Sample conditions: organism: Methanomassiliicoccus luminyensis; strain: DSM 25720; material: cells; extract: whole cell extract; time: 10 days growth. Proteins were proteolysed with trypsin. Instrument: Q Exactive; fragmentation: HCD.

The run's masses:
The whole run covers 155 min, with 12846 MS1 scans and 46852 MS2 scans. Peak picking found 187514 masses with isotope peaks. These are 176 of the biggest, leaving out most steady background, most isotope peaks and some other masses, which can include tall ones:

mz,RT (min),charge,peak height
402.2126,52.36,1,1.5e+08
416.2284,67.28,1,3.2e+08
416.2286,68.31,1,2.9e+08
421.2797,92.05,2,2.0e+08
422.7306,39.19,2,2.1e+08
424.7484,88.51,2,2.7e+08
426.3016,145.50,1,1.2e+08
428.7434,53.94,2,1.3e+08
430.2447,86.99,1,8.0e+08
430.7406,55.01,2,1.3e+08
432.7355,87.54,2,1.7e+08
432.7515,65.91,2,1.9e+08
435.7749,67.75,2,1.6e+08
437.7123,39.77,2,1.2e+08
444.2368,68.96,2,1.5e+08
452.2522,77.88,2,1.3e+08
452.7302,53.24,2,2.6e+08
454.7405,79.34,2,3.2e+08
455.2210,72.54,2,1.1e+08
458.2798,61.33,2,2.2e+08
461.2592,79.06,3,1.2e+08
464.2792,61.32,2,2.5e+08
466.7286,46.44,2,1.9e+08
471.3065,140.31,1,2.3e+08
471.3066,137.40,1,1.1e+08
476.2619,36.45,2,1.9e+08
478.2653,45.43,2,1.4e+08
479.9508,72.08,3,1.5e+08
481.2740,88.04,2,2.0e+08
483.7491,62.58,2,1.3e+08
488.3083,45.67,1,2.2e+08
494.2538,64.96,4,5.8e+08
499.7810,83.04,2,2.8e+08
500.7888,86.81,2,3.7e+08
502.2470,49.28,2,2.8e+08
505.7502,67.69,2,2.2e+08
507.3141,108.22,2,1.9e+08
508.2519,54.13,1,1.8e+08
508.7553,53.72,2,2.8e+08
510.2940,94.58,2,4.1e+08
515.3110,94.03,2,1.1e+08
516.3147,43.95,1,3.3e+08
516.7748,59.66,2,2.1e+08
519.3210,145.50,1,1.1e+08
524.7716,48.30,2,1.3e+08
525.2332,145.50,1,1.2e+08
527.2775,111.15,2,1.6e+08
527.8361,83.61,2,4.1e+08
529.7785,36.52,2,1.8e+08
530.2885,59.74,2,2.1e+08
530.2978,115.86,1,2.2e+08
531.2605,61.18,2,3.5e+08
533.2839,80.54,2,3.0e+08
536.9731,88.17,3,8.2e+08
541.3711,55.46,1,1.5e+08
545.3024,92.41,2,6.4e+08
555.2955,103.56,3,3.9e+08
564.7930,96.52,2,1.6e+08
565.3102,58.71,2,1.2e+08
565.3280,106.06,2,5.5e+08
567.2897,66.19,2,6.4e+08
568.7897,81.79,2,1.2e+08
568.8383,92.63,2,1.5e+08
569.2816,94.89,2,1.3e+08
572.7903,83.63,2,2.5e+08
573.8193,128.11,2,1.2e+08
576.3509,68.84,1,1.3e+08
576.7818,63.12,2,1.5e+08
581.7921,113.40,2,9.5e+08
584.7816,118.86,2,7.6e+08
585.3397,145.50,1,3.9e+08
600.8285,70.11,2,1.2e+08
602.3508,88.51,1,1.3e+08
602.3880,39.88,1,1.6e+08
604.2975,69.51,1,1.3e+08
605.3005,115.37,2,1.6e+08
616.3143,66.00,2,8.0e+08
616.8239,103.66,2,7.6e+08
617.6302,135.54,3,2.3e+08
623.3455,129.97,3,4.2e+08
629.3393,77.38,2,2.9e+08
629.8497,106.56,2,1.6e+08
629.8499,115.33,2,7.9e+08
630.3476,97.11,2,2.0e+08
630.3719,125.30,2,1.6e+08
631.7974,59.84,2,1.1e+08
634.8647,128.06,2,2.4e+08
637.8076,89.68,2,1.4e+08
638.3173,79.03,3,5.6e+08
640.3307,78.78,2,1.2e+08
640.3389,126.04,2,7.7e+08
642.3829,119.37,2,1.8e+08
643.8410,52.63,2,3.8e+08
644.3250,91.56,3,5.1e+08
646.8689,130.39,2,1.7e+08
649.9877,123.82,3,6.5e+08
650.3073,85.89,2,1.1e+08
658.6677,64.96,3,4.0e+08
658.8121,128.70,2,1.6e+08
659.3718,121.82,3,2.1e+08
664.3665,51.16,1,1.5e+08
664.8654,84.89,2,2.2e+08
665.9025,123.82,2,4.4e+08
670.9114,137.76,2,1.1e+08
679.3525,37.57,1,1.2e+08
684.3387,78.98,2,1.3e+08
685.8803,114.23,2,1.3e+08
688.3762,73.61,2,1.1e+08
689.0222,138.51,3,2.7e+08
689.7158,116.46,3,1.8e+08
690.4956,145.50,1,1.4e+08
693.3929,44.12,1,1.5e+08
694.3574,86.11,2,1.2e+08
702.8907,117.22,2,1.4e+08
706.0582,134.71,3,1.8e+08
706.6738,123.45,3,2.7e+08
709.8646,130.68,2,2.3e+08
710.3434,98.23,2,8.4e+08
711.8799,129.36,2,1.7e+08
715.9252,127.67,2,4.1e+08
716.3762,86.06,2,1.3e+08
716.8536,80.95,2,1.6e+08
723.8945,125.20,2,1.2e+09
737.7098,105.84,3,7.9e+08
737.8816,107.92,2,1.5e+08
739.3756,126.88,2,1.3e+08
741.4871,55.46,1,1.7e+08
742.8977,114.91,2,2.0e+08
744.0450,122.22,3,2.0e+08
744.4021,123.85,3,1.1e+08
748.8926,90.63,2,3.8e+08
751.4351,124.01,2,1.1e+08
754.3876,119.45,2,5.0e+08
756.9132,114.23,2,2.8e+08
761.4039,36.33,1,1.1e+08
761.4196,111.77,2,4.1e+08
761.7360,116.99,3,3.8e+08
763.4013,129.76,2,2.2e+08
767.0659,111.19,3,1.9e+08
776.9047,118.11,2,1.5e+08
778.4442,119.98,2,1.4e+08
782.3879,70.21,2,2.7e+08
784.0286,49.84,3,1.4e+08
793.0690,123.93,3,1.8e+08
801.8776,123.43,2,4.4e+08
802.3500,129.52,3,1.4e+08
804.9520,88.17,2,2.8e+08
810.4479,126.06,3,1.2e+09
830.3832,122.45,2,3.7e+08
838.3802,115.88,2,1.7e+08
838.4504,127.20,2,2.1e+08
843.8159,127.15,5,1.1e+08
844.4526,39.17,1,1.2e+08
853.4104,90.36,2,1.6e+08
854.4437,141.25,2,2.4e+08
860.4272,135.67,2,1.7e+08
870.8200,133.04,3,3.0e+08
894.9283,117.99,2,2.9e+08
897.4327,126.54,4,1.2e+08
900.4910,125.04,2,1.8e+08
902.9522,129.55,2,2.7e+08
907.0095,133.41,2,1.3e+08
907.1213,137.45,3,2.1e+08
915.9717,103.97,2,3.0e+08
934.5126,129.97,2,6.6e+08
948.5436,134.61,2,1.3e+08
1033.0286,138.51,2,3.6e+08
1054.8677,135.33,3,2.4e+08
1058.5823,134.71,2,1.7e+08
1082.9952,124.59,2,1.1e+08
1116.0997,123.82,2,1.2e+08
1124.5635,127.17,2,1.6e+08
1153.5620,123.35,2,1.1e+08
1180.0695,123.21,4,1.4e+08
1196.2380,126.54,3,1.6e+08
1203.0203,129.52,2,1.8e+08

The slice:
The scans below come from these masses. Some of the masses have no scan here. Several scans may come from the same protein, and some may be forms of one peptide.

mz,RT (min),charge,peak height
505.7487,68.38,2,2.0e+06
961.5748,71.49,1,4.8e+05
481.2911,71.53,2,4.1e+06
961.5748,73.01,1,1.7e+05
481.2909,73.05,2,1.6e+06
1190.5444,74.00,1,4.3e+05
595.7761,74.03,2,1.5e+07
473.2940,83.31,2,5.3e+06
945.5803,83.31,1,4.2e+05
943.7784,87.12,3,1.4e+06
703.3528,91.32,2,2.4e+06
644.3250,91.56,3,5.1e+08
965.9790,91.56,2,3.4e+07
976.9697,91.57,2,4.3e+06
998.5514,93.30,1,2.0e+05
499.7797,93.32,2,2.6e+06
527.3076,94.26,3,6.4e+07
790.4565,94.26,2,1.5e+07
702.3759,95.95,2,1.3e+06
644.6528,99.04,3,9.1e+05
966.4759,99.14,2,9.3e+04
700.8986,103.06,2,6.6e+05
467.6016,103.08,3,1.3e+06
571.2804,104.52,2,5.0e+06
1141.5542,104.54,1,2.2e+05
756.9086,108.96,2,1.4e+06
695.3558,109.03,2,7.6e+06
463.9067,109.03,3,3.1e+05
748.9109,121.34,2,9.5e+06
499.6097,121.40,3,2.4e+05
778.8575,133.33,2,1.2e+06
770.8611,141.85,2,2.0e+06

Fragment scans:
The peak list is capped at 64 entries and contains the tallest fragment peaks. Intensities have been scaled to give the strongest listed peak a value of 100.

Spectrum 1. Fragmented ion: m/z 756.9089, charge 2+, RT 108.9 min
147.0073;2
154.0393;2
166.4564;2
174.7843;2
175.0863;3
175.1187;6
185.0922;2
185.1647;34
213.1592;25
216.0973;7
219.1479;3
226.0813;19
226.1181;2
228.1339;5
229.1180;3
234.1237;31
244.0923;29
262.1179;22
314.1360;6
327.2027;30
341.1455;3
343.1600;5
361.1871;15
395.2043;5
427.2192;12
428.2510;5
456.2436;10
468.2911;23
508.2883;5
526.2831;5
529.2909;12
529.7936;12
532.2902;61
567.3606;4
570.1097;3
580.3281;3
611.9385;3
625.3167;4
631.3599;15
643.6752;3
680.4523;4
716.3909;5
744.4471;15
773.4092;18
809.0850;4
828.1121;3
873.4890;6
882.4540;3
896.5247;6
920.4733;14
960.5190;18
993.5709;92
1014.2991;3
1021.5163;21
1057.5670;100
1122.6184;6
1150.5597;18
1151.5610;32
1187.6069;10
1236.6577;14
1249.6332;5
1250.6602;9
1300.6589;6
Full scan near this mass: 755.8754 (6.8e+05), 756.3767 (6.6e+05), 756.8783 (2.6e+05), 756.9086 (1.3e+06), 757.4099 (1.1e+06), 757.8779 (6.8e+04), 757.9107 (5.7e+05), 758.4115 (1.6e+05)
Peptide call: VINEPSELVPM(ox)LR, almost certain, 99%
Protein: ArsR family transcriptional regulator (A3207_06560, A0A8J8PEA9, Candidatus Methanomassiliicoccus)
Fragment ions: 175.1187 [y1], 185.1647 [a2], 213.1592 [b2], 314.1360 [internal EPS], 327.2027 [b3], 341.1455 [internal NEP], 427.2192 [internal PSEL], 428.2510 [a4], 456.2436 [b4], 468.2911 [y4-CH4SO], 526.2831 [internal PSELV], 529.2909 [y9^2], 529.7936 [y9^2 13C], 532.2902 [y4], 567.3606 [y5-CH4SO], 631.3599 [y5], 744.4471 [y6], 873.4890 [y7], 882.4540 [b8], 896.5247 [y8-CH4SO], 960.5190 [y8], 993.5709 [y9-CH4SO], 1057.5670 [y9], 1122.6184 [y10-CH4SO], 1236.6577 [y11-CH4SO], 1300.6589 [y11]

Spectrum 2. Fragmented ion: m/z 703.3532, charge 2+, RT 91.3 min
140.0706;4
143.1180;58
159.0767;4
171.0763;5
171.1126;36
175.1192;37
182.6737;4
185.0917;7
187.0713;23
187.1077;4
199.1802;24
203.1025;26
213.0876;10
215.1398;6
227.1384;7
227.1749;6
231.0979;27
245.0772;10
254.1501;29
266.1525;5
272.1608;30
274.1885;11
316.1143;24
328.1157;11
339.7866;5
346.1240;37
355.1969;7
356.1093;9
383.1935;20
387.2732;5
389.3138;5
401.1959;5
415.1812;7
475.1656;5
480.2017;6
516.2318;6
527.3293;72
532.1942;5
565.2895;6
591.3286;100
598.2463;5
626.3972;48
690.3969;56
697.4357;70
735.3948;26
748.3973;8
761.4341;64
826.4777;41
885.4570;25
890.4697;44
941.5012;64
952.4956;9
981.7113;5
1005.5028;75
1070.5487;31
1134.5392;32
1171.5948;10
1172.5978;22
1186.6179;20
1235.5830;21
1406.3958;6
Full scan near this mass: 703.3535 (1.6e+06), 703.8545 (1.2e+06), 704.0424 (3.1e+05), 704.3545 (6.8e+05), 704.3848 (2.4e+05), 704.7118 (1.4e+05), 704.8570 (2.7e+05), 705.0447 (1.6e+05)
Peptide call: GLTEDEAVGM(ox)IVR, almost certain, 99%
Protein: SUF system FeS cluster assembly SufBD core domain-containing protein (MMINT_15480, R9T877, Methanomassiliicoccus intestinalis)
Fragment ions: 143.1180 [a2], 171.1126 [b2], 175.1192 [y1], 203.1025 [internal TE-CO], 213.0876 [internal TE-H2O], 215.1398 [internal LT], 231.0979 [internal TE], 245.0772 [internal ED], 254.1501 [b3-H2O], 272.1608 [b3], 274.1885 [y2], 316.1143 [internal DEA], 328.1157 [internal TED-H2O], 346.1240 [internal TED], 383.1935 [b4-H2O], 387.2732 [y3], 401.1959 [b4], 415.1812 [internal DEAV], 475.1656 [internal TEDE], 516.2318 [b5], 527.3293 [y5-CH4SO], 591.3286 [y5], 626.3972 [y6-CH4SO], 690.3969 [y6], 697.4357 [y7-CH4SO], 761.4341 [y7], 826.4777 [y8-CH4SO], 890.4697 [y8], 941.5012 [y9-CH4SO], 1005.5028 [y9], 1070.5487 [y10-CH4SO], 1134.5392 [y10], 1171.5948 [y11-CH4SO], 1235.5830 [y11]

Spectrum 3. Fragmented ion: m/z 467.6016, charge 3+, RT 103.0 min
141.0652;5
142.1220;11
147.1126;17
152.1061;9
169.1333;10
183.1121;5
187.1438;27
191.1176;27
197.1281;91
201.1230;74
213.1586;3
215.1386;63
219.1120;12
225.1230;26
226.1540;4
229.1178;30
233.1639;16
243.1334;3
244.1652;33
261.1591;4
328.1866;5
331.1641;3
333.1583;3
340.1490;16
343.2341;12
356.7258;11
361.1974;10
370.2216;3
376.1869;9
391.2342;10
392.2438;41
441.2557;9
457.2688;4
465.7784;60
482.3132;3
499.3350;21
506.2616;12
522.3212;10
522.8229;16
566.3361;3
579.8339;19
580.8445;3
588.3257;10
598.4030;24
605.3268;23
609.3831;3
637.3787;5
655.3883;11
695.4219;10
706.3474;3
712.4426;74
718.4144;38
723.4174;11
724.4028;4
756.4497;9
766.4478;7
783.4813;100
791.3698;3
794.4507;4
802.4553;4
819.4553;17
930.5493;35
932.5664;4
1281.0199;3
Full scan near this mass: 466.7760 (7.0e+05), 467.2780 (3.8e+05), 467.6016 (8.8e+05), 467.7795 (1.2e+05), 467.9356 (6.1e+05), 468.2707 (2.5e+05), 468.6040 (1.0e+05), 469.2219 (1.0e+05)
Peptide call: ELDLFANVRPVK, almost certain, 98%
Protein: Isocitrate dehydrogenase (NAD(+)) (MMINT_05170, R9T4M9, Methanomassiliicoccus intestinalis)
Fragment ions: 147.1126 [y1], 169.1333 [internal PV-CO], 191.1176 [internal FA-CO], 197.1281 [internal PV], 201.1230 [internal LD-CO], 215.1386 [a2], 219.1120 [internal FA], 225.1230 [b2-H2O], 229.1178 [internal LD], 233.1639 [internal LF-CO], 243.1334 [b2], 261.1591 [internal LF], 340.1490 [b3-H2O], 343.2341 [y3], 356.7258 [y6^2], 370.2216 [internal NVR], 376.1869 [internal DLF], 392.2438 [y7^2], 441.2557 [internal ANVR], 457.2688 [y8-NH3^2], 465.7784 [y8^2], 499.3350 [y4], 522.3212 [y9^2], 579.8339 [y10^2], 598.4030 [y5], 695.4219 [y6-NH3], 712.4426 [y6], 766.4478 [y7-NH3], 783.4813 [y7], 930.5493 [y8]

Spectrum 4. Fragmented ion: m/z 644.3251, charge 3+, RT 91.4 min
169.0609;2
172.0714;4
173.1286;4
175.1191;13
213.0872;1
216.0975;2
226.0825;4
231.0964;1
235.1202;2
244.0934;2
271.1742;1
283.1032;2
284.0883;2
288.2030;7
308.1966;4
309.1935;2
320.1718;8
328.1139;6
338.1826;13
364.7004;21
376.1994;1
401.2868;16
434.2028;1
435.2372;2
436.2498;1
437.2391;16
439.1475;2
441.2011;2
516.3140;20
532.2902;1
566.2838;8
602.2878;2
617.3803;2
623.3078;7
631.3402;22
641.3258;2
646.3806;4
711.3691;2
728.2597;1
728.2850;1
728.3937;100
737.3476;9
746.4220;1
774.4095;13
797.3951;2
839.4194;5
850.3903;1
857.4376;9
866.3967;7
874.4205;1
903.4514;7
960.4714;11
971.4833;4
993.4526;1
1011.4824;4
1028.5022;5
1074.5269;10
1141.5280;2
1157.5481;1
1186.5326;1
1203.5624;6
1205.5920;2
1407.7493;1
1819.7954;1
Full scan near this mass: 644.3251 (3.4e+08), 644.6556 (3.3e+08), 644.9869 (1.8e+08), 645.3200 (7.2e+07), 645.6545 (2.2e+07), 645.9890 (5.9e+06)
Peptide call: SIHPPLEEGNEPDDLIR, almost certain, 99%
Protein: Methyl-coenzyme M reductase subunit gamma (MMINT_15650, R9T7E3, Methanomassiliicoccus intestinalis)
Fragment ions: 172.0714 [internal GN], 173.1286 [a2], 175.1191 [y1], 213.0872 [internal PD], 216.0975 [internal NE-CO], 226.0825 [internal NE-H2O], 235.1202 [internal HP], 244.0934 [internal NE], 271.1742 [y2-NH3], 288.2030 [y2], 308.1966 [internal PPL], 320.1718 [b3-H2O], 328.1139 [internal PDD], 338.1826 [b3], 364.7004 [y6^2], 401.2868 [y3], 435.2372 [b4], 437.2391 [internal PPLE], 441.2011 [internal PDDL], 516.3140 [y4], 532.2902 [b5], 566.2838 [internal PPLEE], 602.2878 [b11^2], 623.3078 [internal PPLEEG], 631.3402 [y5], 711.3691 [y6-NH3], 728.3937 [y6], 746.4220 [a7], 774.4095 [b7], 797.3951 [y14^2], 839.4194 [y7-H2O], 857.4376 [y7], 903.4514 [b8], 960.4714 [b9], 971.4833 [y8], 1011.4824 [y9-NH3], 1028.5022 [y9], 1074.5269 [b10], 1157.5481 [y10], 1186.5326 [b11-NH3], 1203.5624 [b11]

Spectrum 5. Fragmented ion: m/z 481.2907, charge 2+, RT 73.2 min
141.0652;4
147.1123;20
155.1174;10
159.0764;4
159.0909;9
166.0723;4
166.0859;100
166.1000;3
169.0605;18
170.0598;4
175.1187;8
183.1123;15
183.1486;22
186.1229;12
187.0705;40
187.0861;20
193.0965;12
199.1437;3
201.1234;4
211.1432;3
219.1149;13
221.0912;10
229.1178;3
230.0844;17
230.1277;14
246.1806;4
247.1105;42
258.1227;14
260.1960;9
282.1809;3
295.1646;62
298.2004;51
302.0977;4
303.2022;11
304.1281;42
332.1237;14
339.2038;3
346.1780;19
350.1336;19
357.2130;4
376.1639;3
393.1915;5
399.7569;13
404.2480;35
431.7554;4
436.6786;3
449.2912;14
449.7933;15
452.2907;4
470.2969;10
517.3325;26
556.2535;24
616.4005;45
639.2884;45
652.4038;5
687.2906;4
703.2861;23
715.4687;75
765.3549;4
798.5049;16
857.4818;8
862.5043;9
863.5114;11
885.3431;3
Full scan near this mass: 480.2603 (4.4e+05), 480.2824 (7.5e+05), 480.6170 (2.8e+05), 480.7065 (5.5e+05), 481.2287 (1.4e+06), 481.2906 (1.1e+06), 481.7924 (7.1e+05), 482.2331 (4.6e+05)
Peptide call: VM(ox)VVITGVK, almost certain, 99%
Protein: Cell division protein FtsZ (ftsZ, R9T8K3, Methanomassiliicoccus intestinalis)
Fragment ions: 147.1123 [y1], 183.1123 [b2-CH4SO], 219.1149 [a2], 246.1806 [y2], 247.1105 [b2], 282.1809 [b3-CH4SO], 303.2022 [y3], 346.1780 [b3], 399.7569 [y8-CH4SO^2], 404.2480 [y4], 431.7554 [y8^2], 449.2912 [prec-CH4SO^2], 449.7933 [prec-CH4SO^2 13C], 517.3325 [y5], 616.4005 [y6], 652.4038 [b7-CH4SO], 715.4687 [y7], 798.5049 [y8-CH4SO], 862.5043 [y8]

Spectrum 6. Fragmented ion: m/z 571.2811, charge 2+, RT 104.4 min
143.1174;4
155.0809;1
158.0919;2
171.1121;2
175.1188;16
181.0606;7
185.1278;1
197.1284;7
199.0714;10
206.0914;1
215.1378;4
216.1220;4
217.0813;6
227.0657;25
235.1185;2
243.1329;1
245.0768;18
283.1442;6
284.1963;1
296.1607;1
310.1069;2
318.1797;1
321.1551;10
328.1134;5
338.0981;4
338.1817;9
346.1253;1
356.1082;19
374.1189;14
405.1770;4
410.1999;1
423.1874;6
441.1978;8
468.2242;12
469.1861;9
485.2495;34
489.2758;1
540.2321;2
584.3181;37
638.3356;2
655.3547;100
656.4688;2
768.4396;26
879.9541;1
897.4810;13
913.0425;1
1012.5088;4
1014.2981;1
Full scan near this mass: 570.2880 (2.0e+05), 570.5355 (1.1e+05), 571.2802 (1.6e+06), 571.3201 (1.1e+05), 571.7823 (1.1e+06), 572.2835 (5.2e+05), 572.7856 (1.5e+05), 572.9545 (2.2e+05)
Peptide call: EDEIAVFYR, almost certain, 99%
Protein: SPFH domain-containing protein (MMINT_13440, R9TB71, Methanomassiliicoccus intestinalis)
Fragment ions: 143.1174 [internal AV-CO], 158.0919 [y1-NH3], 171.1121 [internal AV], 175.1188 [y1], 185.1278 [internal IA], 215.1378 [internal EI-CO], 217.0813 [a2], 227.0657 [b2-H2O], 243.1329 [internal EI], 245.0768 [b2], 284.1963 [internal IAV], 318.1797 [internal AVF], 321.1551 [y2-NH3], 338.1817 [y2], 346.1253 [a3], 356.1082 [b3-H2O], 374.1189 [b3], 468.2242 [y3-NH3], 485.2495 [y3], 540.2321 [b5-H2O], 584.3181 [y4], 655.3547 [y5], 768.4396 [y6], 897.4810 [y7], 1012.5088 [y8]

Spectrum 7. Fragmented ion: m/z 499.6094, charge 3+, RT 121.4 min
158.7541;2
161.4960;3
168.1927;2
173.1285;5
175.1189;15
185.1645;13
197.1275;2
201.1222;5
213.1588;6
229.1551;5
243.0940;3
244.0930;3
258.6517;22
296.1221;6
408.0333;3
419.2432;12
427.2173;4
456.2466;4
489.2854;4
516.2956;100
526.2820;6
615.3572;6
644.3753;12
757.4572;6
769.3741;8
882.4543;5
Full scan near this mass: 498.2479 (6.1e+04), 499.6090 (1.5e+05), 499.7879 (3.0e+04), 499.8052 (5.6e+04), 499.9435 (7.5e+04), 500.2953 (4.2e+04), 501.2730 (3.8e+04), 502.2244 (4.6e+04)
Compared with scan 1, this peptide measures about 16.00 Da lighter. Shared peaks include scan 1's b2, b4, b8 and y1. Moved by the same mass: scan 1's y4 to 516.2956, y5 to 615.3572.
Peptide call: VINEPSELVPMLR, almost certain, 99%
Protein: ArsR family transcriptional regulator (A3207_06560, A0A8J8PEA9, Candidatus Methanomassiliicoccus)
Fragment ions: 175.1189 [y1], 185.1645 [a2], 197.1275 [internal VP], 213.1588 [b2], 244.0930 [internal NE], 258.6517 [y4^2], 419.2432 [y3], 427.2173 [internal PSEL], 456.2466 [b4], 516.2956 [y4], 615.3572 [y5], 769.3741 [b7], 882.4543 [b8]

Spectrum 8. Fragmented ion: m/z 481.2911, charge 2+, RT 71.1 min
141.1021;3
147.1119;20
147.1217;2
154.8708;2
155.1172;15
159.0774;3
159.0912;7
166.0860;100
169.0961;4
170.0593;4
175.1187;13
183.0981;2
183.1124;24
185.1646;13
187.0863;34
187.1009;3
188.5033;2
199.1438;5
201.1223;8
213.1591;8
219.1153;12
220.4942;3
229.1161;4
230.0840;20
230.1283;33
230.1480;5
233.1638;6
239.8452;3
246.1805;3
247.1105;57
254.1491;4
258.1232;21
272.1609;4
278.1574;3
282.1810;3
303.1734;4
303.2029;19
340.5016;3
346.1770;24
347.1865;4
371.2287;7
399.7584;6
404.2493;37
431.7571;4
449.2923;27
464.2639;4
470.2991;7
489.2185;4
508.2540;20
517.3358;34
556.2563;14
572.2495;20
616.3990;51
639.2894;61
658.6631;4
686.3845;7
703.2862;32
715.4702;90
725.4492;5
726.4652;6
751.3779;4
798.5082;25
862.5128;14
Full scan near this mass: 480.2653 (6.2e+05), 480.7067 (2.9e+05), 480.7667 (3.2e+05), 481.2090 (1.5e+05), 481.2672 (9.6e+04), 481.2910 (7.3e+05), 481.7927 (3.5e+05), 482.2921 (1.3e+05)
The same precursor as scan 5, but 2 min earlier. Recurring here: that scan's y2, y3, y4, y5, y6, y7, y8 and y8^2.
Peptide call: VM(ox)VVITGVK, almost certain, 99%
Protein: Cell division protein FtsZ (ftsZ, R9T8K3, Methanomassiliicoccus intestinalis)
Fragment ions: 147.1119 [y1], 183.1124 [b2-CH4SO], 219.1153 [a2], 246.1805 [y2], 247.1105 [b2], 254.1491 [internal ITG-H2O], 272.1609 [internal ITG], 282.1810 [b3-CH4SO], 303.2029 [y3], 346.1770 [b3], 371.2287 [internal VITG], 399.7584 [y8-CH4SO^2], 404.2493 [y4], 431.7571 [y8^2], 449.2923 [prec-CH4SO^2], 517.3358 [y5], 616.3990 [y6], 715.4702 [y7], 798.5082 [y8-CH4SO], 862.5128 [y8]

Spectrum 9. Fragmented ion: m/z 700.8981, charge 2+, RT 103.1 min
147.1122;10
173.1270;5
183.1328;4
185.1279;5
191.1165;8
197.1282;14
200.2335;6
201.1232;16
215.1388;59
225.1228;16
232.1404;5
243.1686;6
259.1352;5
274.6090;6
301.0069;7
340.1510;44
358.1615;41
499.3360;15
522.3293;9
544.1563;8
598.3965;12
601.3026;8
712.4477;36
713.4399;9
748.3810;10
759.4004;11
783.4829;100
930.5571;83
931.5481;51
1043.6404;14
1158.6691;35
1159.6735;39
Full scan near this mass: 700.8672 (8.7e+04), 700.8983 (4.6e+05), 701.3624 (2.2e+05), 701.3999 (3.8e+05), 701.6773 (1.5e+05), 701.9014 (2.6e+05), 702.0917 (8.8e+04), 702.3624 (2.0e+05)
The same neutral mass as scan 3, at another charge and at about the same time. Recurring here: that scan's y1, y4, y5, y6, y7, y8 and y9^2.
Peptide call: ELDLFANVRPVK, almost certain, 99%
Protein: Isocitrate dehydrogenase (NAD(+)) (MMINT_05170, R9T4M9, Methanomassiliicoccus intestinalis)
Fragment ions: 147.1122 [y1], 197.1282 [internal PV], 215.1388 [a2], 225.1228 [b2-H2O], 340.1510 [b3-H2O], 358.1615 [b3], 499.3360 [y4], 522.3293 [y9^2], 598.3965 [y5], 712.4477 [y6], 783.4829 [y7], 930.5571 [y8], 1043.6404 [y9], 1158.6691 [y10], 1159.6735 [y10 13C]

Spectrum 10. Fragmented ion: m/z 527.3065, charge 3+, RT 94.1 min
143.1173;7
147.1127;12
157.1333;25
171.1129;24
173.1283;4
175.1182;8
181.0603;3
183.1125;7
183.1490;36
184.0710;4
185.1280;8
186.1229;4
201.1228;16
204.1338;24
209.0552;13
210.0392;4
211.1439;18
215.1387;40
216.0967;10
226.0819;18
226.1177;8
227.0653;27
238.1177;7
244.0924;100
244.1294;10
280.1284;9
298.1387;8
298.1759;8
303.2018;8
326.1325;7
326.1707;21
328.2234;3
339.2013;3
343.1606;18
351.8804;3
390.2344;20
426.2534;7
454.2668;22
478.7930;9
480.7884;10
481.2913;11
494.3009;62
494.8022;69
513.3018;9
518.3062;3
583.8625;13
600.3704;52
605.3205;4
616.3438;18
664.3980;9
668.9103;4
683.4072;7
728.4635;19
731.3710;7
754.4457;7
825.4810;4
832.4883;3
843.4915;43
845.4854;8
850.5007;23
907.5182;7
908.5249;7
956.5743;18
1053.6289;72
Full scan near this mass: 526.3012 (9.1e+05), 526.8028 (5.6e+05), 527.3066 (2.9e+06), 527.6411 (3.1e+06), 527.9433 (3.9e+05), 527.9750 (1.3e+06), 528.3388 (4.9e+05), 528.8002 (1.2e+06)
Peptide call: DQVAIPLDKPISVGK, almost certain, 99%
Protein: Methyl-coenzyme M reductase subunit gamma (MMINT_15650, R9T7E3, Methanomassiliicoccus intestinalis)
Fragment ions: 143.1173 [internal VA-CO], 147.1127 [y1], 157.1333 [internal AI-CO], 171.1129 [internal VA], 173.1283 [internal IS-CO], 183.1125 [internal IS-H2O], 183.1490 [internal IP-CO], 185.1280 [internal AI], 186.1229 [y2-H2O], 201.1228 [internal IS], 204.1338 [y2], 211.1439 [internal IP], 216.0967 [a2], 226.0819 [b2-H2O], 227.0653 [b2-NH3], 244.0924 [b2], 244.1294 [internal DK], 298.1759 [internal PIS], 303.2018 [y3], 326.1325 [b3-NH3], 326.1707 [internal PLD], 343.1606 [b3], 390.2344 [y4], 454.2668 [internal PLDK], 478.7930 [y9^2], 583.8625 [y11^2], 600.3704 [y6], 664.3980 [internal PLDKPI], 668.9103 [y13^2], 728.4635 [y7], 825.4810 [y8-H2O], 843.4915 [y8], 956.5743 [y9], 1053.6289 [y10]

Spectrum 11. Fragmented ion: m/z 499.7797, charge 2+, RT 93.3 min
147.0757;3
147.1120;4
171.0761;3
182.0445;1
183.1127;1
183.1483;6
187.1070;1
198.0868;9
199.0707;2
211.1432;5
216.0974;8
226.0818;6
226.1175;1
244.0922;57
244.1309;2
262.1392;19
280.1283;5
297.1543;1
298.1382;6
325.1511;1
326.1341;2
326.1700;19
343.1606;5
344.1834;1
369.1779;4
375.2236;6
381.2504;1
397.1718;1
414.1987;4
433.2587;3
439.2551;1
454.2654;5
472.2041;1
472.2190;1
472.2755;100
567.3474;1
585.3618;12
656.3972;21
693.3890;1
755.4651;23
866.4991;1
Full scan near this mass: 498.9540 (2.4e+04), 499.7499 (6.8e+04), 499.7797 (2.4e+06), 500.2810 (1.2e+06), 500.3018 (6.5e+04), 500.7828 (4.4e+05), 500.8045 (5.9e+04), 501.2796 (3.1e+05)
Relative to scan 10, this peptide measures about 581.35 Da lighter. Shared peaks include scan 10's b2, b3 and y1. Shifted by that mass: that scan's y8 to 262.1392 (y2 here), y9 to 375.2236 (y3 here), y10 to 472.2755 (y4 here).
Peptide call: DQVAIPLDK, almost certain, 99%
Protein: Methyl-coenzyme M reductase subunit gamma (MMINT_15650, R9T7E3, Methanomassiliicoccus intestinalis)
Fragment ions: 147.1120 [y1], 183.1483 [internal IP-CO], 211.1432 [internal IP], 216.0974 [a2], 226.0818 [b2-H2O], 244.0922 [b2], 244.1309 [y2-H2O], 262.1392 [y2], 325.1511 [b3-H2O], 326.1341 [b3-NH3], 326.1700 [internal PLD], 343.1606 [b3], 375.2236 [y3], 381.2504 [internal VAIP], 397.1718 [b4-NH3], 414.1987 [b4], 433.2587 [y8-H2O^2], 439.2551 [internal IPLD], 454.2654 [y4-H2O], 472.2755 [y4], 567.3474 [y5-H2O], 585.3618 [y5], 656.3972 [y6], 755.4651 [y7], 866.4991 [y8-NH3]

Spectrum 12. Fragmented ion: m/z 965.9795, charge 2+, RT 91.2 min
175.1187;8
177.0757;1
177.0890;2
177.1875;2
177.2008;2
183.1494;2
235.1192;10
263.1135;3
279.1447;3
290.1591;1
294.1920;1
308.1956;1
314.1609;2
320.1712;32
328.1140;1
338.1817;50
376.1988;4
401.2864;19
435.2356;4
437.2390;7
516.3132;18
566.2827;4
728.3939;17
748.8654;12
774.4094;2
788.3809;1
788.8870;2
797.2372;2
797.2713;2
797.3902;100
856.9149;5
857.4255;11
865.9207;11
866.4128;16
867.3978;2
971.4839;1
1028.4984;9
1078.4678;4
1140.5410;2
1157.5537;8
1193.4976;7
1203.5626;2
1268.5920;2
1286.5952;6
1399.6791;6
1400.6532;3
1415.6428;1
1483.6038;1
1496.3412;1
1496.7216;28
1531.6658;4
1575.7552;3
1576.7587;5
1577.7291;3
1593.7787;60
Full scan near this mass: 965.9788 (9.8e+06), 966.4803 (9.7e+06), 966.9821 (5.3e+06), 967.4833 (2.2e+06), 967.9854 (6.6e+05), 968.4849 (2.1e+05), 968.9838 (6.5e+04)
The same neutral mass as scan 4, at another charge and at about the same time. The peaks in common include scan 4's b11, y1, y3, y4, y6, y8, y9 and y14^2.
Peptide call: SIHPPLEEGNEPDDLIR, almost certain, 99%
Protein: Methyl-coenzyme M reductase subunit gamma (MMINT_15650, R9T7E3, Methanomassiliicoccus intestinalis)
Fragment ions: 175.1187 [y1], 235.1192 [internal HP], 308.1956 [internal PPL], 320.1712 [b3-H2O], 328.1140 [internal PDD], 338.1817 [b3], 401.2864 [y3], 435.2356 [b4], 437.2390 [internal PPLE], 516.3132 [y4], 566.2827 [internal PPLEE], 728.3939 [y6], 748.8654 [y13^2], 774.4094 [b7], 788.3809 [y14-H2O^2], 788.8870 [y14-H2O^2 13C], 797.3902 [y14^2], 856.9149 [y15-H2O^2], 865.9207 [y15^2], 971.4839 [y8], 1028.4984 [y9], 1203.5626 [b11], 1286.5952 [y11], 1399.6791 [y12], 1415.6428 [b13], 1496.7216 [y13], 1575.7552 [y14-H2O], 1576.7587 [y14-NH3], 1593.7787 [y14]

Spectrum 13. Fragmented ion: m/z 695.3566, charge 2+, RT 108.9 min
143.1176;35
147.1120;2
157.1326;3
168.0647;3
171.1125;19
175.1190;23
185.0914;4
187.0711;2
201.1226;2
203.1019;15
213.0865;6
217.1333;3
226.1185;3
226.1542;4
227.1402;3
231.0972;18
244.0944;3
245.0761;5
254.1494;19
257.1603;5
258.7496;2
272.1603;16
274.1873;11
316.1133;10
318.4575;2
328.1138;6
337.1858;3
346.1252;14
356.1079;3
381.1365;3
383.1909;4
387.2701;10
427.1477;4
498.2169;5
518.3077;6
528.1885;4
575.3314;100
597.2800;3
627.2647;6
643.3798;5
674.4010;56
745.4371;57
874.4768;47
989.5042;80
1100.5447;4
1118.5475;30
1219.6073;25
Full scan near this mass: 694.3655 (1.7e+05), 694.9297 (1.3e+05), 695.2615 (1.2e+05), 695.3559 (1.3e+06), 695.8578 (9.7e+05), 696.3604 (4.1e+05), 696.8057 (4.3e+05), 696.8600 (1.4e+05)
Against scan 2, the neutral mass is about 15.99 Da lighter. The peaks in common include that scan's b2, b3, y1, y2 and y3. Moved by the same mass: scan 2's y5 to 575.3314, y6 to 674.4010, y7 to 745.4371, y8 to 874.4768, y9 to 989.5042.
Peptide call: GLTEDEAVGMIVR, almost certain, 99%
Protein: SUF system FeS cluster assembly SufBD core domain-containing protein (MMINT_15480, R9T877, Methanomassiliicoccus intestinalis)
Fragment ions: 143.1176 [a2], 171.1125 [b2], 175.1190 [y1], 203.1019 [internal TE-CO], 213.0865 [internal TE-H2O], 231.0972 [internal TE], 245.0761 [internal ED], 254.1494 [b3-H2O], 257.1603 [y2-NH3], 272.1603 [b3], 274.1873 [y2], 316.1133 [internal DEA], 328.1138 [internal TED-H2O], 346.1252 [internal TED], 383.1909 [b4-H2O], 387.2701 [y3], 498.2169 [b5-H2O], 518.3077 [y4], 575.3314 [y5], 627.2647 [b6-H2O], 674.4010 [y6], 745.4371 [y7], 874.4768 [y8], 989.5042 [y9], 1100.5447 [y10-H2O], 1118.5475 [y10], 1219.6073 [y11]

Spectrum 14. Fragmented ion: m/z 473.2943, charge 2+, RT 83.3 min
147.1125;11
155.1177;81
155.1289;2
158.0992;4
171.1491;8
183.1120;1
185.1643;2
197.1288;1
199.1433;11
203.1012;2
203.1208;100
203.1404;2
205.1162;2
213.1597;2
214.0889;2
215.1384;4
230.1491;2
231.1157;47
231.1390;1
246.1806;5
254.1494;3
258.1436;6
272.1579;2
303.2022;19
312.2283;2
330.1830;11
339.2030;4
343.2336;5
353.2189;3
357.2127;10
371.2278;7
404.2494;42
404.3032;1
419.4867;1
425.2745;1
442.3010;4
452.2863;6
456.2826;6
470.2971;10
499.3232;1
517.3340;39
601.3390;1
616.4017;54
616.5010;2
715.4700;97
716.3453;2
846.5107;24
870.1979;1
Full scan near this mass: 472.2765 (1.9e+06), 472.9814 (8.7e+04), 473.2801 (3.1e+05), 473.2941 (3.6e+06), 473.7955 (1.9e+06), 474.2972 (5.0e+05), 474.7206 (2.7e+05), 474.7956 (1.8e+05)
Compared with scan 5, this peptide measures about 15.99 Da lighter. Shared peaks include scan 5's y1, y2, y3, y4, y5, y6 and y7. Shifted by that mass: that scan's b2 to 231.1157, b3 to 330.1830, y8 to 846.5107.
Peptide call: VMVVITGVK, almost certain, 99%
Protein: Cell division protein FtsZ (ftsZ, R9T8K3, Methanomassiliicoccus intestinalis)
Fragment ions: 147.1125 [y1], 171.1491 [internal VV-CO], 185.1643 [internal VI-CO], 197.1288 [internal IT-H2O], 199.1433 [internal VV], 203.1208 [a2], 213.1597 [internal VI], 215.1384 [internal IT], 231.1157 [b2], 246.1806 [y2], 254.1494 [internal ITG-H2O], 258.1436 [internal TGV], 272.1579 [internal ITG], 303.2022 [y3], 312.2283 [internal VVI], 330.1830 [b3], 371.2278 [internal VITG], 404.2494 [y4], 499.3232 [y5-H2O], 517.3340 [y5], 616.4017 [y6], 715.4700 [y7], 846.5107 [y8]

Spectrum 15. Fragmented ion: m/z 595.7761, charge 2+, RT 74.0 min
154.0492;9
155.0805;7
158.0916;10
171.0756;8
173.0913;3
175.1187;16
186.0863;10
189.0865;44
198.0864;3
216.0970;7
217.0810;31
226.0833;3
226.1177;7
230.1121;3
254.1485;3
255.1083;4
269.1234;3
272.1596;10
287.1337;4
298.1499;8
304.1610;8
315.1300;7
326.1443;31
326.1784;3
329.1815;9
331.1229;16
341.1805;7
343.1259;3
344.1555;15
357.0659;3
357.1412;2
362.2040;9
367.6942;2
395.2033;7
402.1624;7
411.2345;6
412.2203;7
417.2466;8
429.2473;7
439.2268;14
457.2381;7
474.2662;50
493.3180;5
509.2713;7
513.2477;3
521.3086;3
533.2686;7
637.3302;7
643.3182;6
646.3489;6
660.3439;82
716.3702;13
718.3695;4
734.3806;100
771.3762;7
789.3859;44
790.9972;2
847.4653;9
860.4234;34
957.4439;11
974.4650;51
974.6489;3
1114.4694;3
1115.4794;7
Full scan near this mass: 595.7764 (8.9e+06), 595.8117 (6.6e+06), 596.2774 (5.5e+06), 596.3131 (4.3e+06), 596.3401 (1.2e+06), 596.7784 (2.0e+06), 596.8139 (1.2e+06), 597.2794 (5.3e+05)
Peptide call: SENAEWGLER, almost certain, 99%
Protein: Cell division protein FtsZ (ftsZ, R9T8K3, Methanomassiliicoccus intestinalis)
Fragment ions: 158.0916 [y1-NH3], 175.1187 [y1], 186.0863 [internal NA], 189.0865 [a2], 217.0810 [b2], 287.1337 [y2-NH3], 304.1610 [y2], 315.1300 [internal ENA], 331.1229 [b3], 402.1624 [b4], 417.2466 [y3], 457.2381 [y4-NH3], 474.2662 [y4], 643.3182 [y5-NH3], 660.3439 [y5], 771.3762 [y6-H2O], 789.3859 [y6], 860.4234 [y7], 957.4439 [y8-NH3], 974.4650 [y8]

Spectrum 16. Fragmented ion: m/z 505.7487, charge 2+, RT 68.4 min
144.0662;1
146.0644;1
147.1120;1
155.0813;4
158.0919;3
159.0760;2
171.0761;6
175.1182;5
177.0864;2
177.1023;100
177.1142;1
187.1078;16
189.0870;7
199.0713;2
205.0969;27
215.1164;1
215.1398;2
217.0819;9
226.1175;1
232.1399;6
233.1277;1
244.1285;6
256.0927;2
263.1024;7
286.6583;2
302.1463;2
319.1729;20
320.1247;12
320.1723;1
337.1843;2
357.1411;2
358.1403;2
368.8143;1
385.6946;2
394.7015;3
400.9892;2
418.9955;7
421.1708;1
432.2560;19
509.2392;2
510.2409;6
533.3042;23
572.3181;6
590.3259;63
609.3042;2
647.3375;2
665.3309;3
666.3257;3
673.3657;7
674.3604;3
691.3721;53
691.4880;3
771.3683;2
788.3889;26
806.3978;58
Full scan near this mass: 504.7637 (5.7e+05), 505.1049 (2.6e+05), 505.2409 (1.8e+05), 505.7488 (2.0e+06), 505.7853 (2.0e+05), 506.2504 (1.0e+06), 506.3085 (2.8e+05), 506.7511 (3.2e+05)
Peptide call: GFDTGTLSGR, almost certain, 99%
Protein: Methyl-coenzyme M reductase subunit gamma (MMINT_15650, R9T7E3, Methanomassiliicoccus intestinalis)
Fragment ions: 158.0919 [y1-NH3], 159.0760 [internal TG], 175.1182 [y1], 177.1023 [a2], 189.0870 [internal DT-CO], 199.0713 [internal DT-H2O], 205.0969 [b2], 215.1164 [y2-NH3], 215.1398 [internal TL], 217.0819 [internal DT], 232.1399 [y2], 263.1024 [internal FD], 286.6583 [y6-H2O^2], 302.1463 [y3-NH3], 319.1729 [y3], 320.1247 [b3], 337.1843 [y7-H2O^2], 394.7015 [y8-H2O^2], 421.1708 [b4], 432.2560 [y4], 533.3042 [y5], 572.3181 [y6-H2O], 590.3259 [y6], 673.3657 [y7-H2O], 691.3721 [y7], 788.3889 [y8-H2O], 806.3978 [y8]

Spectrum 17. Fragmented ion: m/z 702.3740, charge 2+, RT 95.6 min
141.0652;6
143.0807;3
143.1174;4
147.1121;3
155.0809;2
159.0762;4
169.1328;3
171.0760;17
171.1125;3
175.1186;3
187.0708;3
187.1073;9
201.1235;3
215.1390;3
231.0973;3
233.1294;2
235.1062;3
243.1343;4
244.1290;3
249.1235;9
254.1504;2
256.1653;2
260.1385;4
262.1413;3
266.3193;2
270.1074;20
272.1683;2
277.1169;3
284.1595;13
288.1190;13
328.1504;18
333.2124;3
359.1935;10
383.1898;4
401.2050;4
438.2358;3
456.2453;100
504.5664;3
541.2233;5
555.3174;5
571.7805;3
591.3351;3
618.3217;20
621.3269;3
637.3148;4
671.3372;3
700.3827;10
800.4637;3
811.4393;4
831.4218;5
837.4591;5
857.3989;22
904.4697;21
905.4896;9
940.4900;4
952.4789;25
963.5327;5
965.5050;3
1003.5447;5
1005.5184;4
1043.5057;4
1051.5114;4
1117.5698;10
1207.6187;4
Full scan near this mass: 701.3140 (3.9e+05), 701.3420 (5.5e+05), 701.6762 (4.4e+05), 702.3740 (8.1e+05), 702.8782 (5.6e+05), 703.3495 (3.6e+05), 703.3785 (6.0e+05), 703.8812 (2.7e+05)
Peptide call: GTELVSVYVPPDK, almost certain, 99%
Protein: Peptide chain release factor subunit 1 (prf1, U5Q1W7, Methanomassiliicoccus intestinalis)
Fragment ions: 141.0652 [b2-H2O], 147.1121 [y1], 159.0762 [b2], 187.1073 [internal VS], 215.1390 [internal EL-CO], 231.0973 [internal TE], 243.1343 [internal EL], 244.1290 [y2-H2O], 262.1413 [y2], 270.1074 [b3-H2O], 288.1190 [b3], 359.1935 [y3], 383.1898 [b4-H2O], 401.2050 [b4], 438.2358 [y4-H2O], 456.2453 [y4], 555.3174 [y5], 831.4218 [b8-H2O], 904.4697 [y8], 1003.5447 [y9]

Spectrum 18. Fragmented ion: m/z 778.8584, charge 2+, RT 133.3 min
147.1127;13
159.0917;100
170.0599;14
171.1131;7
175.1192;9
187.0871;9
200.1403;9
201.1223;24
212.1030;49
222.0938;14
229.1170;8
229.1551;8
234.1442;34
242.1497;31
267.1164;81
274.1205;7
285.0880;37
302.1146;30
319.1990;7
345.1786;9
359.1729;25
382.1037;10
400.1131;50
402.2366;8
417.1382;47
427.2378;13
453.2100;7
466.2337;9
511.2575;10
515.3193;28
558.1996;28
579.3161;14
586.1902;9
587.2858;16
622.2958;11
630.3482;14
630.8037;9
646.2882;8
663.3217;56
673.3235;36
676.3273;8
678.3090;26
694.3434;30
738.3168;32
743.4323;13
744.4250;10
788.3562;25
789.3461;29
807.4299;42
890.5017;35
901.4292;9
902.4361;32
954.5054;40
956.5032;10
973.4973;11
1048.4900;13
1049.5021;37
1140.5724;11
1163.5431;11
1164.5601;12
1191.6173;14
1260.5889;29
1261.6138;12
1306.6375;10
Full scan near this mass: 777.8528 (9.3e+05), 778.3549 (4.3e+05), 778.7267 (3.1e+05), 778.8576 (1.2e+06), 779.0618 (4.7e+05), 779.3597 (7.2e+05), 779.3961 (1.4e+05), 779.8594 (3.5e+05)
Peptide call: WDDWFIDIM(ox)TAK, almost certain, 99%
Protein: Isocitrate dehydrogenase (NAD(+)) (MMINT_05170, R9T4M9, Methanomassiliicoccus intestinalis)
Fragment ions: 147.1127 [y1], 159.0917 [immonium W], 200.1403 [y2-H2O], 201.1223 [y2-NH3], 274.1205 [a2], 302.1146 [b2], 319.1990 [y3], 402.2366 [y4-CH4SO], 417.1382 [b3], 466.2337 [y4], 515.3193 [y5-CH4SO], 579.3161 [y5], 630.3482 [y6-CH4SO], 676.3273 [y6-H2O], 694.3434 [y6], 743.4323 [y7-CH4SO], 807.4299 [y7], 890.5017 [y8-CH4SO], 954.5054 [y8], 1140.5724 [y9], 1306.6375 [y11-CH4SO]

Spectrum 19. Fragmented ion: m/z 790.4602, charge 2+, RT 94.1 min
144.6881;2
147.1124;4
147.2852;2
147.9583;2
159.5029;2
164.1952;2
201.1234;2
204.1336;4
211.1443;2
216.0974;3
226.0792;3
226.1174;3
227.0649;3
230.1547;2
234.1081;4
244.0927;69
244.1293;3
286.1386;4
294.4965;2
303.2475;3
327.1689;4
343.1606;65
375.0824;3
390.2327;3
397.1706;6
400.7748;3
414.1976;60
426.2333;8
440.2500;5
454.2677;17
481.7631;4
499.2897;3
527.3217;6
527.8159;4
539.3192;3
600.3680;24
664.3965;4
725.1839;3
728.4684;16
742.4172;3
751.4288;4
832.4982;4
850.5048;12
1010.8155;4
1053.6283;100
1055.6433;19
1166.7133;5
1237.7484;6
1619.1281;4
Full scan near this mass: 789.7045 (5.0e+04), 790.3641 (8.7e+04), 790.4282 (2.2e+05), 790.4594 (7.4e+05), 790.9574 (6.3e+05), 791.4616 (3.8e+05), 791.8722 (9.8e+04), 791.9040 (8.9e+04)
The same neutral mass as scan 10, in a different charge state and at about the same time. Shared peaks include scan 10's b2, b3, y1, y2, y4, y6, y7 and y10.
Peptide call: DQVAIPLDKPISVGK, almost certain, 99%
Protein: Methyl-coenzyme M reductase subunit gamma (MMINT_15650, R9T7E3, Methanomassiliicoccus intestinalis)
Fragment ions: 147.1124 [y1], 201.1234 [internal IS], 204.1336 [y2], 211.1443 [internal IP], 216.0974 [a2], 226.0792 [b2-H2O], 227.0649 [b2-NH3], 244.0927 [b2], 244.1293 [internal DK], 343.1606 [b3], 390.2327 [y4], 397.1706 [b4-NH3], 414.1976 [b4], 454.2677 [internal PLDK], 481.7631 [b9-H2O^2], 527.3217 [y10^2], 600.3680 [y6], 728.4684 [y7], 1053.6283 [y10], 1166.7133 [y11], 1237.7484 [y12]

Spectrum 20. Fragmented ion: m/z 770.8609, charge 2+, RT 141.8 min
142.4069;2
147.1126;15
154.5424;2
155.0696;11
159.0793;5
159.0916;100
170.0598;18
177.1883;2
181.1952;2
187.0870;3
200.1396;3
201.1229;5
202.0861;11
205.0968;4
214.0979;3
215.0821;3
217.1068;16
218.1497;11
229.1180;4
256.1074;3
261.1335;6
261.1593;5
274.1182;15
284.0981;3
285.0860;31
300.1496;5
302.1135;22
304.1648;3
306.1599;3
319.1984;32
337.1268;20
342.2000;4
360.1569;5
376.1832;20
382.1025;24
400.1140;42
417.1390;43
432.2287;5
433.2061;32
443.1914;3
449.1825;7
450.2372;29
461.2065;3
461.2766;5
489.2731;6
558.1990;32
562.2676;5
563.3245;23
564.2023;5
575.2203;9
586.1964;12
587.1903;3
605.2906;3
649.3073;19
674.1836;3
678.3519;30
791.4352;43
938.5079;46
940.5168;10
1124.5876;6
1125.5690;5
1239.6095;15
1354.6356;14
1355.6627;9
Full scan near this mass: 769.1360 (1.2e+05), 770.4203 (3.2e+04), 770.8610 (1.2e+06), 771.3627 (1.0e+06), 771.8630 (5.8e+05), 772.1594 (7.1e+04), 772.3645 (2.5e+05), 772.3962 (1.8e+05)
Against scan 18, this peptide measures about 15.99 Da lighter. Shared peaks include that scan's b2, b3, y1 and y3. Moved by the same mass: scan 18's y4 to 450.2372, y5 to 563.3245, y6 to 678.3519, y7 to 791.4352, y8 to 938.5079.
Peptide call: WDDWFIDIMTAK, almost certain, 99%
Protein: Isocitrate dehydrogenase (NAD(+)) (MMINT_05170, R9T4M9, Methanomassiliicoccus intestinalis)
Fragment ions: 147.1126 [y1], 159.0916 [immonium W], 200.1396 [y2-H2O], 201.1229 [y2-NH3], 218.1497 [y2], 229.1180 [internal ID], 261.1593 [internal FI], 274.1182 [a2], 284.0981 [b2-H2O], 302.1135 [b2], 319.1984 [y3], 342.2000 [internal IDI], 360.1569 [internal DIM], 417.1390 [b3], 432.2287 [y4-H2O], 433.2061 [y4-NH3], 449.1825 [internal DWF], 450.2372 [y4], 461.2065 [internal DIMT], 489.2731 [internal FIDI], 562.2676 [internal DWFI], 563.3245 [y5], 678.3519 [y6], 791.4352 [y7], 938.5079 [y8], 1124.5876 [y9], 1239.6095 [y10], 1354.6356 [y11]

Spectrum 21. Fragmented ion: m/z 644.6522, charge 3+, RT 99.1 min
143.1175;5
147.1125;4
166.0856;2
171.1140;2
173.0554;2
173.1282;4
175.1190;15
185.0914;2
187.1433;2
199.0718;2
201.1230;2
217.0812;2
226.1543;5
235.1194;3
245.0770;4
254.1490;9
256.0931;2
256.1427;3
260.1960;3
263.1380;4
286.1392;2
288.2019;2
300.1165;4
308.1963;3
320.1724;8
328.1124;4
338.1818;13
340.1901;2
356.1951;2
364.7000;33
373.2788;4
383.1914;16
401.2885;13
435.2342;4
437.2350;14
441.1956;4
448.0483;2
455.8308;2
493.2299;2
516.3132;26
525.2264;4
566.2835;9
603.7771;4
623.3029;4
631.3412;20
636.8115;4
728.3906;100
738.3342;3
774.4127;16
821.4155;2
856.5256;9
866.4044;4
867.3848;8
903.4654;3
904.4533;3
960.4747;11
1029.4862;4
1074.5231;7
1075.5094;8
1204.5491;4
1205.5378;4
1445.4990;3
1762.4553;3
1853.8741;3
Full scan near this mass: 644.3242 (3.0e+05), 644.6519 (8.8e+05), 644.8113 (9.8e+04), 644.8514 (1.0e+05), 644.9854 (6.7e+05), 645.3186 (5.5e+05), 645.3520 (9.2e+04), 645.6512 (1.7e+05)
Against scan 4, the neutral mass is about 0.98 Da heavier. Shared peaks include that scan's b9, y1, y2, y3, y4, y5, y6 and y6^2. Shifted by that mass: that scan's b10 to 1075.5094, b11 to 1204.5491, y9 to 1029.4862.
Peptide call: SIHPPLEEGN(deam)EPDDLIR, highly likely, 95%
Protein: Methyl-coenzyme M reductase subunit gamma (MMINT_15650, R9T7E3, Methanomassiliicoccus intestinalis)
Fragment ions: 173.0554 [internal GN(deam)], 173.1282 [a2], 175.1190 [y1], 201.1230 [b2], 217.0812 [internal N(deam)E-CO], 235.1194 [internal HP], 245.0770 [internal N(deam)E], 288.2019 [y2], 308.1963 [internal PPL], 320.1724 [b3-H2O], 328.1124 [internal PDD], 338.1818 [b3], 364.7000 [y6^2], 401.2885 [y3], 435.2342 [b4], 441.1956 [internal PDDL], 516.3132 [y4], 566.2835 [internal PPLEE], 623.3029 [internal PPLEEG], 631.3412 [y5], 728.3906 [y6], 774.4127 [b7], 866.4044 [y15^2], 903.4654 [b8], 960.4747 [b9], 1029.4862 [y9], 1075.5094 [b10], 1204.5491 [b11]

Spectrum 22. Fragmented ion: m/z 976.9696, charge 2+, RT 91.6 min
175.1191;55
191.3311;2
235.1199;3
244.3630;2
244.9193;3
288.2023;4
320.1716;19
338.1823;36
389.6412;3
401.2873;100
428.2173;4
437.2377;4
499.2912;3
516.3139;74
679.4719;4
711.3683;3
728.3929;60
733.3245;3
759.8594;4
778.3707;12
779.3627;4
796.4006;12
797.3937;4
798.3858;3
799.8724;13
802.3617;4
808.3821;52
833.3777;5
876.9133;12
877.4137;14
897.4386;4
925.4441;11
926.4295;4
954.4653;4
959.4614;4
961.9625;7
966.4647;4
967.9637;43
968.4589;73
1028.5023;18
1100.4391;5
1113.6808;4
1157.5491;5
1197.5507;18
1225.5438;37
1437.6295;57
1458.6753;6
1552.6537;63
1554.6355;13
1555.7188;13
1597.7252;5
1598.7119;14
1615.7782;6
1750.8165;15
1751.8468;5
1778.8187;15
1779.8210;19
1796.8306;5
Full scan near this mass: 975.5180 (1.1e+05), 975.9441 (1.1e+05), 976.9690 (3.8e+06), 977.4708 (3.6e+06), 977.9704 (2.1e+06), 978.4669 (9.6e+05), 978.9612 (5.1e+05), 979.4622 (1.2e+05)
Compared with scan 4, this peptide measures about 21.97 Da heavier. The peaks in common include that scan's b3, y1, y2, y3, y4, y6, y9 and y10. Shifted by that mass, divided by the ion's charge: scan 4's b11 to 1225.5438, y14^2 to 808.3821.
Peptide call: SIHPPLEEGNEPDDLIR plus a sodium ion in place of a proton (+21.982 Da), site not determined, highly likely, 90%
Protein: Methyl-coenzyme M reductase subunit gamma (MMINT_15650, R9T7E3, Methanomassiliicoccus intestinalis)
Fragment ions: 175.1191 [y1], 235.1199 [internal HP], 288.2023 [y2], 320.1716 [b3-H2O], 338.1823 [b3], 401.2873 [y3], 499.2912 [y4-NH3], 516.3139 [y4], 711.3683 [y6-NH3], 728.3929 [y6], 759.8594 [y13^2], 796.4006 [b7], 799.8724 [y14-NH3^2], 808.3821 [y14^2], 833.3777 [b15^2], 876.9133 [y15^2], 877.4137 [y15^2 13C], 897.4386 [a8], 925.4441 [b8], 954.4653 [y8-NH3], 967.9637 [prec-H2O^2], 968.4589 [prec-NH3^2], 1028.5023 [y9], 1157.5491 [y10], 1197.5507 [a11], 1225.5438 [b11], 1437.6295 [b13], 1552.6537 [b14], 1598.7119 [y14-NH3], 1615.7782 [y14], 1750.8165 [a16], 1778.8187 [b16], 1779.8210 [b16 13C]

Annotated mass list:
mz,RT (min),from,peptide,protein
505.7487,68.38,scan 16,GFDTGTLSGR,Methyl-coenzyme M reductase subunit gamma (R9T7E3)
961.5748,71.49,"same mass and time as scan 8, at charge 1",VM(ox)VVITGVK,ftsZ
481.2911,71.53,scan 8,VM(ox)VVITGVK,ftsZ
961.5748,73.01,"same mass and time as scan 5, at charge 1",VM(ox)VVITGVK,ftsZ
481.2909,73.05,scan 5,VM(ox)VVITGVK,ftsZ
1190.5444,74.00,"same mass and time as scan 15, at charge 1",SENAEWGLER,ftsZ
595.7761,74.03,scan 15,SENAEWGLER,ftsZ
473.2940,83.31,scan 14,VMVVITGVK,ftsZ
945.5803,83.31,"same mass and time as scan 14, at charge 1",VMVVITGVK,ftsZ
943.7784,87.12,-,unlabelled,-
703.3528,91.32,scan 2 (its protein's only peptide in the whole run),GLTEDEAVGM(ox)IVR,SUF system FeS cluster assembly SufBD core domain-containing protein (R9T877) (rests on one peptide)
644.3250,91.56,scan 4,SIHPPLEEGNEPDDLIR,Methyl-coenzyme M reductase subunit gamma (R9T7E3)
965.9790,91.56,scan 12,SIHPPLEEGNEPDDLIR,Methyl-coenzyme M reductase subunit gamma (R9T7E3)
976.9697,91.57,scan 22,SIHPPLEEGNEPDDLIR + a sodium ion in place of a proton (+21.982 Da) (site open),Methyl-coenzyme M reductase subunit gamma (R9T7E3)
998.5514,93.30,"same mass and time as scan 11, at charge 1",DQVAIPLDK,Methyl-coenzyme M reductase subunit gamma (R9T7E3)
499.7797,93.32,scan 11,DQVAIPLDK,Methyl-coenzyme M reductase subunit gamma (R9T7E3)
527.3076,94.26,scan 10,DQVAIPLDKPISVGK,Methyl-coenzyme M reductase subunit gamma (R9T7E3)
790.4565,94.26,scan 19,DQVAIPLDKPISVGK,Methyl-coenzyme M reductase subunit gamma (R9T7E3)
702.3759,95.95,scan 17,GTELVSVYVPPDK,prf1
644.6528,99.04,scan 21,SIHPPLEEGN(deam)EPDDLIR,Methyl-coenzyme M reductase subunit gamma (R9T7E3)
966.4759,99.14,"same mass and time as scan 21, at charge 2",SIHPPLEEGN(deam)EPDDLIR,Methyl-coenzyme M reductase subunit gamma (R9T7E3)
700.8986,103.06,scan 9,ELDLFANVRPVK,Isocitrate dehydrogenase (NAD(+)) (R9T4M9)
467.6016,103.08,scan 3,ELDLFANVRPVK,Isocitrate dehydrogenase (NAD(+)) (R9T4M9)
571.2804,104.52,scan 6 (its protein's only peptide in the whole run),EDEIAVFYR,SPFH domain-containing protein (R9TB71) (rests on one peptide)
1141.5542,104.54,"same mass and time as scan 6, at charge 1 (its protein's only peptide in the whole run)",EDEIAVFYR,SPFH domain-containing protein (R9TB71) (rests on one peptide)
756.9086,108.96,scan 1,VINEPSELVPM(ox)LR,ArsR family transcriptional regulator (A0A8J8PEA9)
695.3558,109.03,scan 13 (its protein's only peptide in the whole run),GLTEDEAVGMIVR,SUF system FeS cluster assembly SufBD core domain-containing protein (R9T877) (rests on one peptide)
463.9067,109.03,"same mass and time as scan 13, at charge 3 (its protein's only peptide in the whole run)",GLTEDEAVGMIVR,SUF system FeS cluster assembly SufBD core domain-containing protein (R9T877) (rests on one peptide)
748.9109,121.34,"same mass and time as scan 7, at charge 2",VINEPSELVPMLR,ArsR family transcriptional regulator (A0A8J8PEA9)
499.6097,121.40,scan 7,VINEPSELVPMLR,ArsR family transcriptional regulator (A0A8J8PEA9)
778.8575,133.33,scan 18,WDDWFIDIM(ox)TAK,Isocitrate dehydrogenase (NAD(+)) (R9T4M9)
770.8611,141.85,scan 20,WDDWFIDIMTAK,Isocitrate dehydrogenase (NAD(+)) (R9T4M9)

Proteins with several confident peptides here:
- Scans 3, 9, 18 and 20: 2 peptides of Isocitrate dehydrogenase (NAD(+)) (MMINT_05170, R9T4M9, Methanomassiliicoccus intestinalis). These scans cover residues 139-150 and 245-256 of its 398 residues.
- Scans 4, 10, 11, 12, 16, 19, 21 and 22: 4 peptides of Methyl-coenzyme M reductase subunit gamma (MMINT_15650, R9T7E3, Methanomassiliicoccus intestinalis). These scans cover residues 54-70, 114-123 and 192-206 of its 257 residues.
- Scans 5, 8, 14 and 15: 2 peptides of Cell division protein FtsZ (ftsZ, R9T8K3, Methanomassiliicoccus intestinalis). These scans cover residues 180-189 and 344-352 of its 375 residues.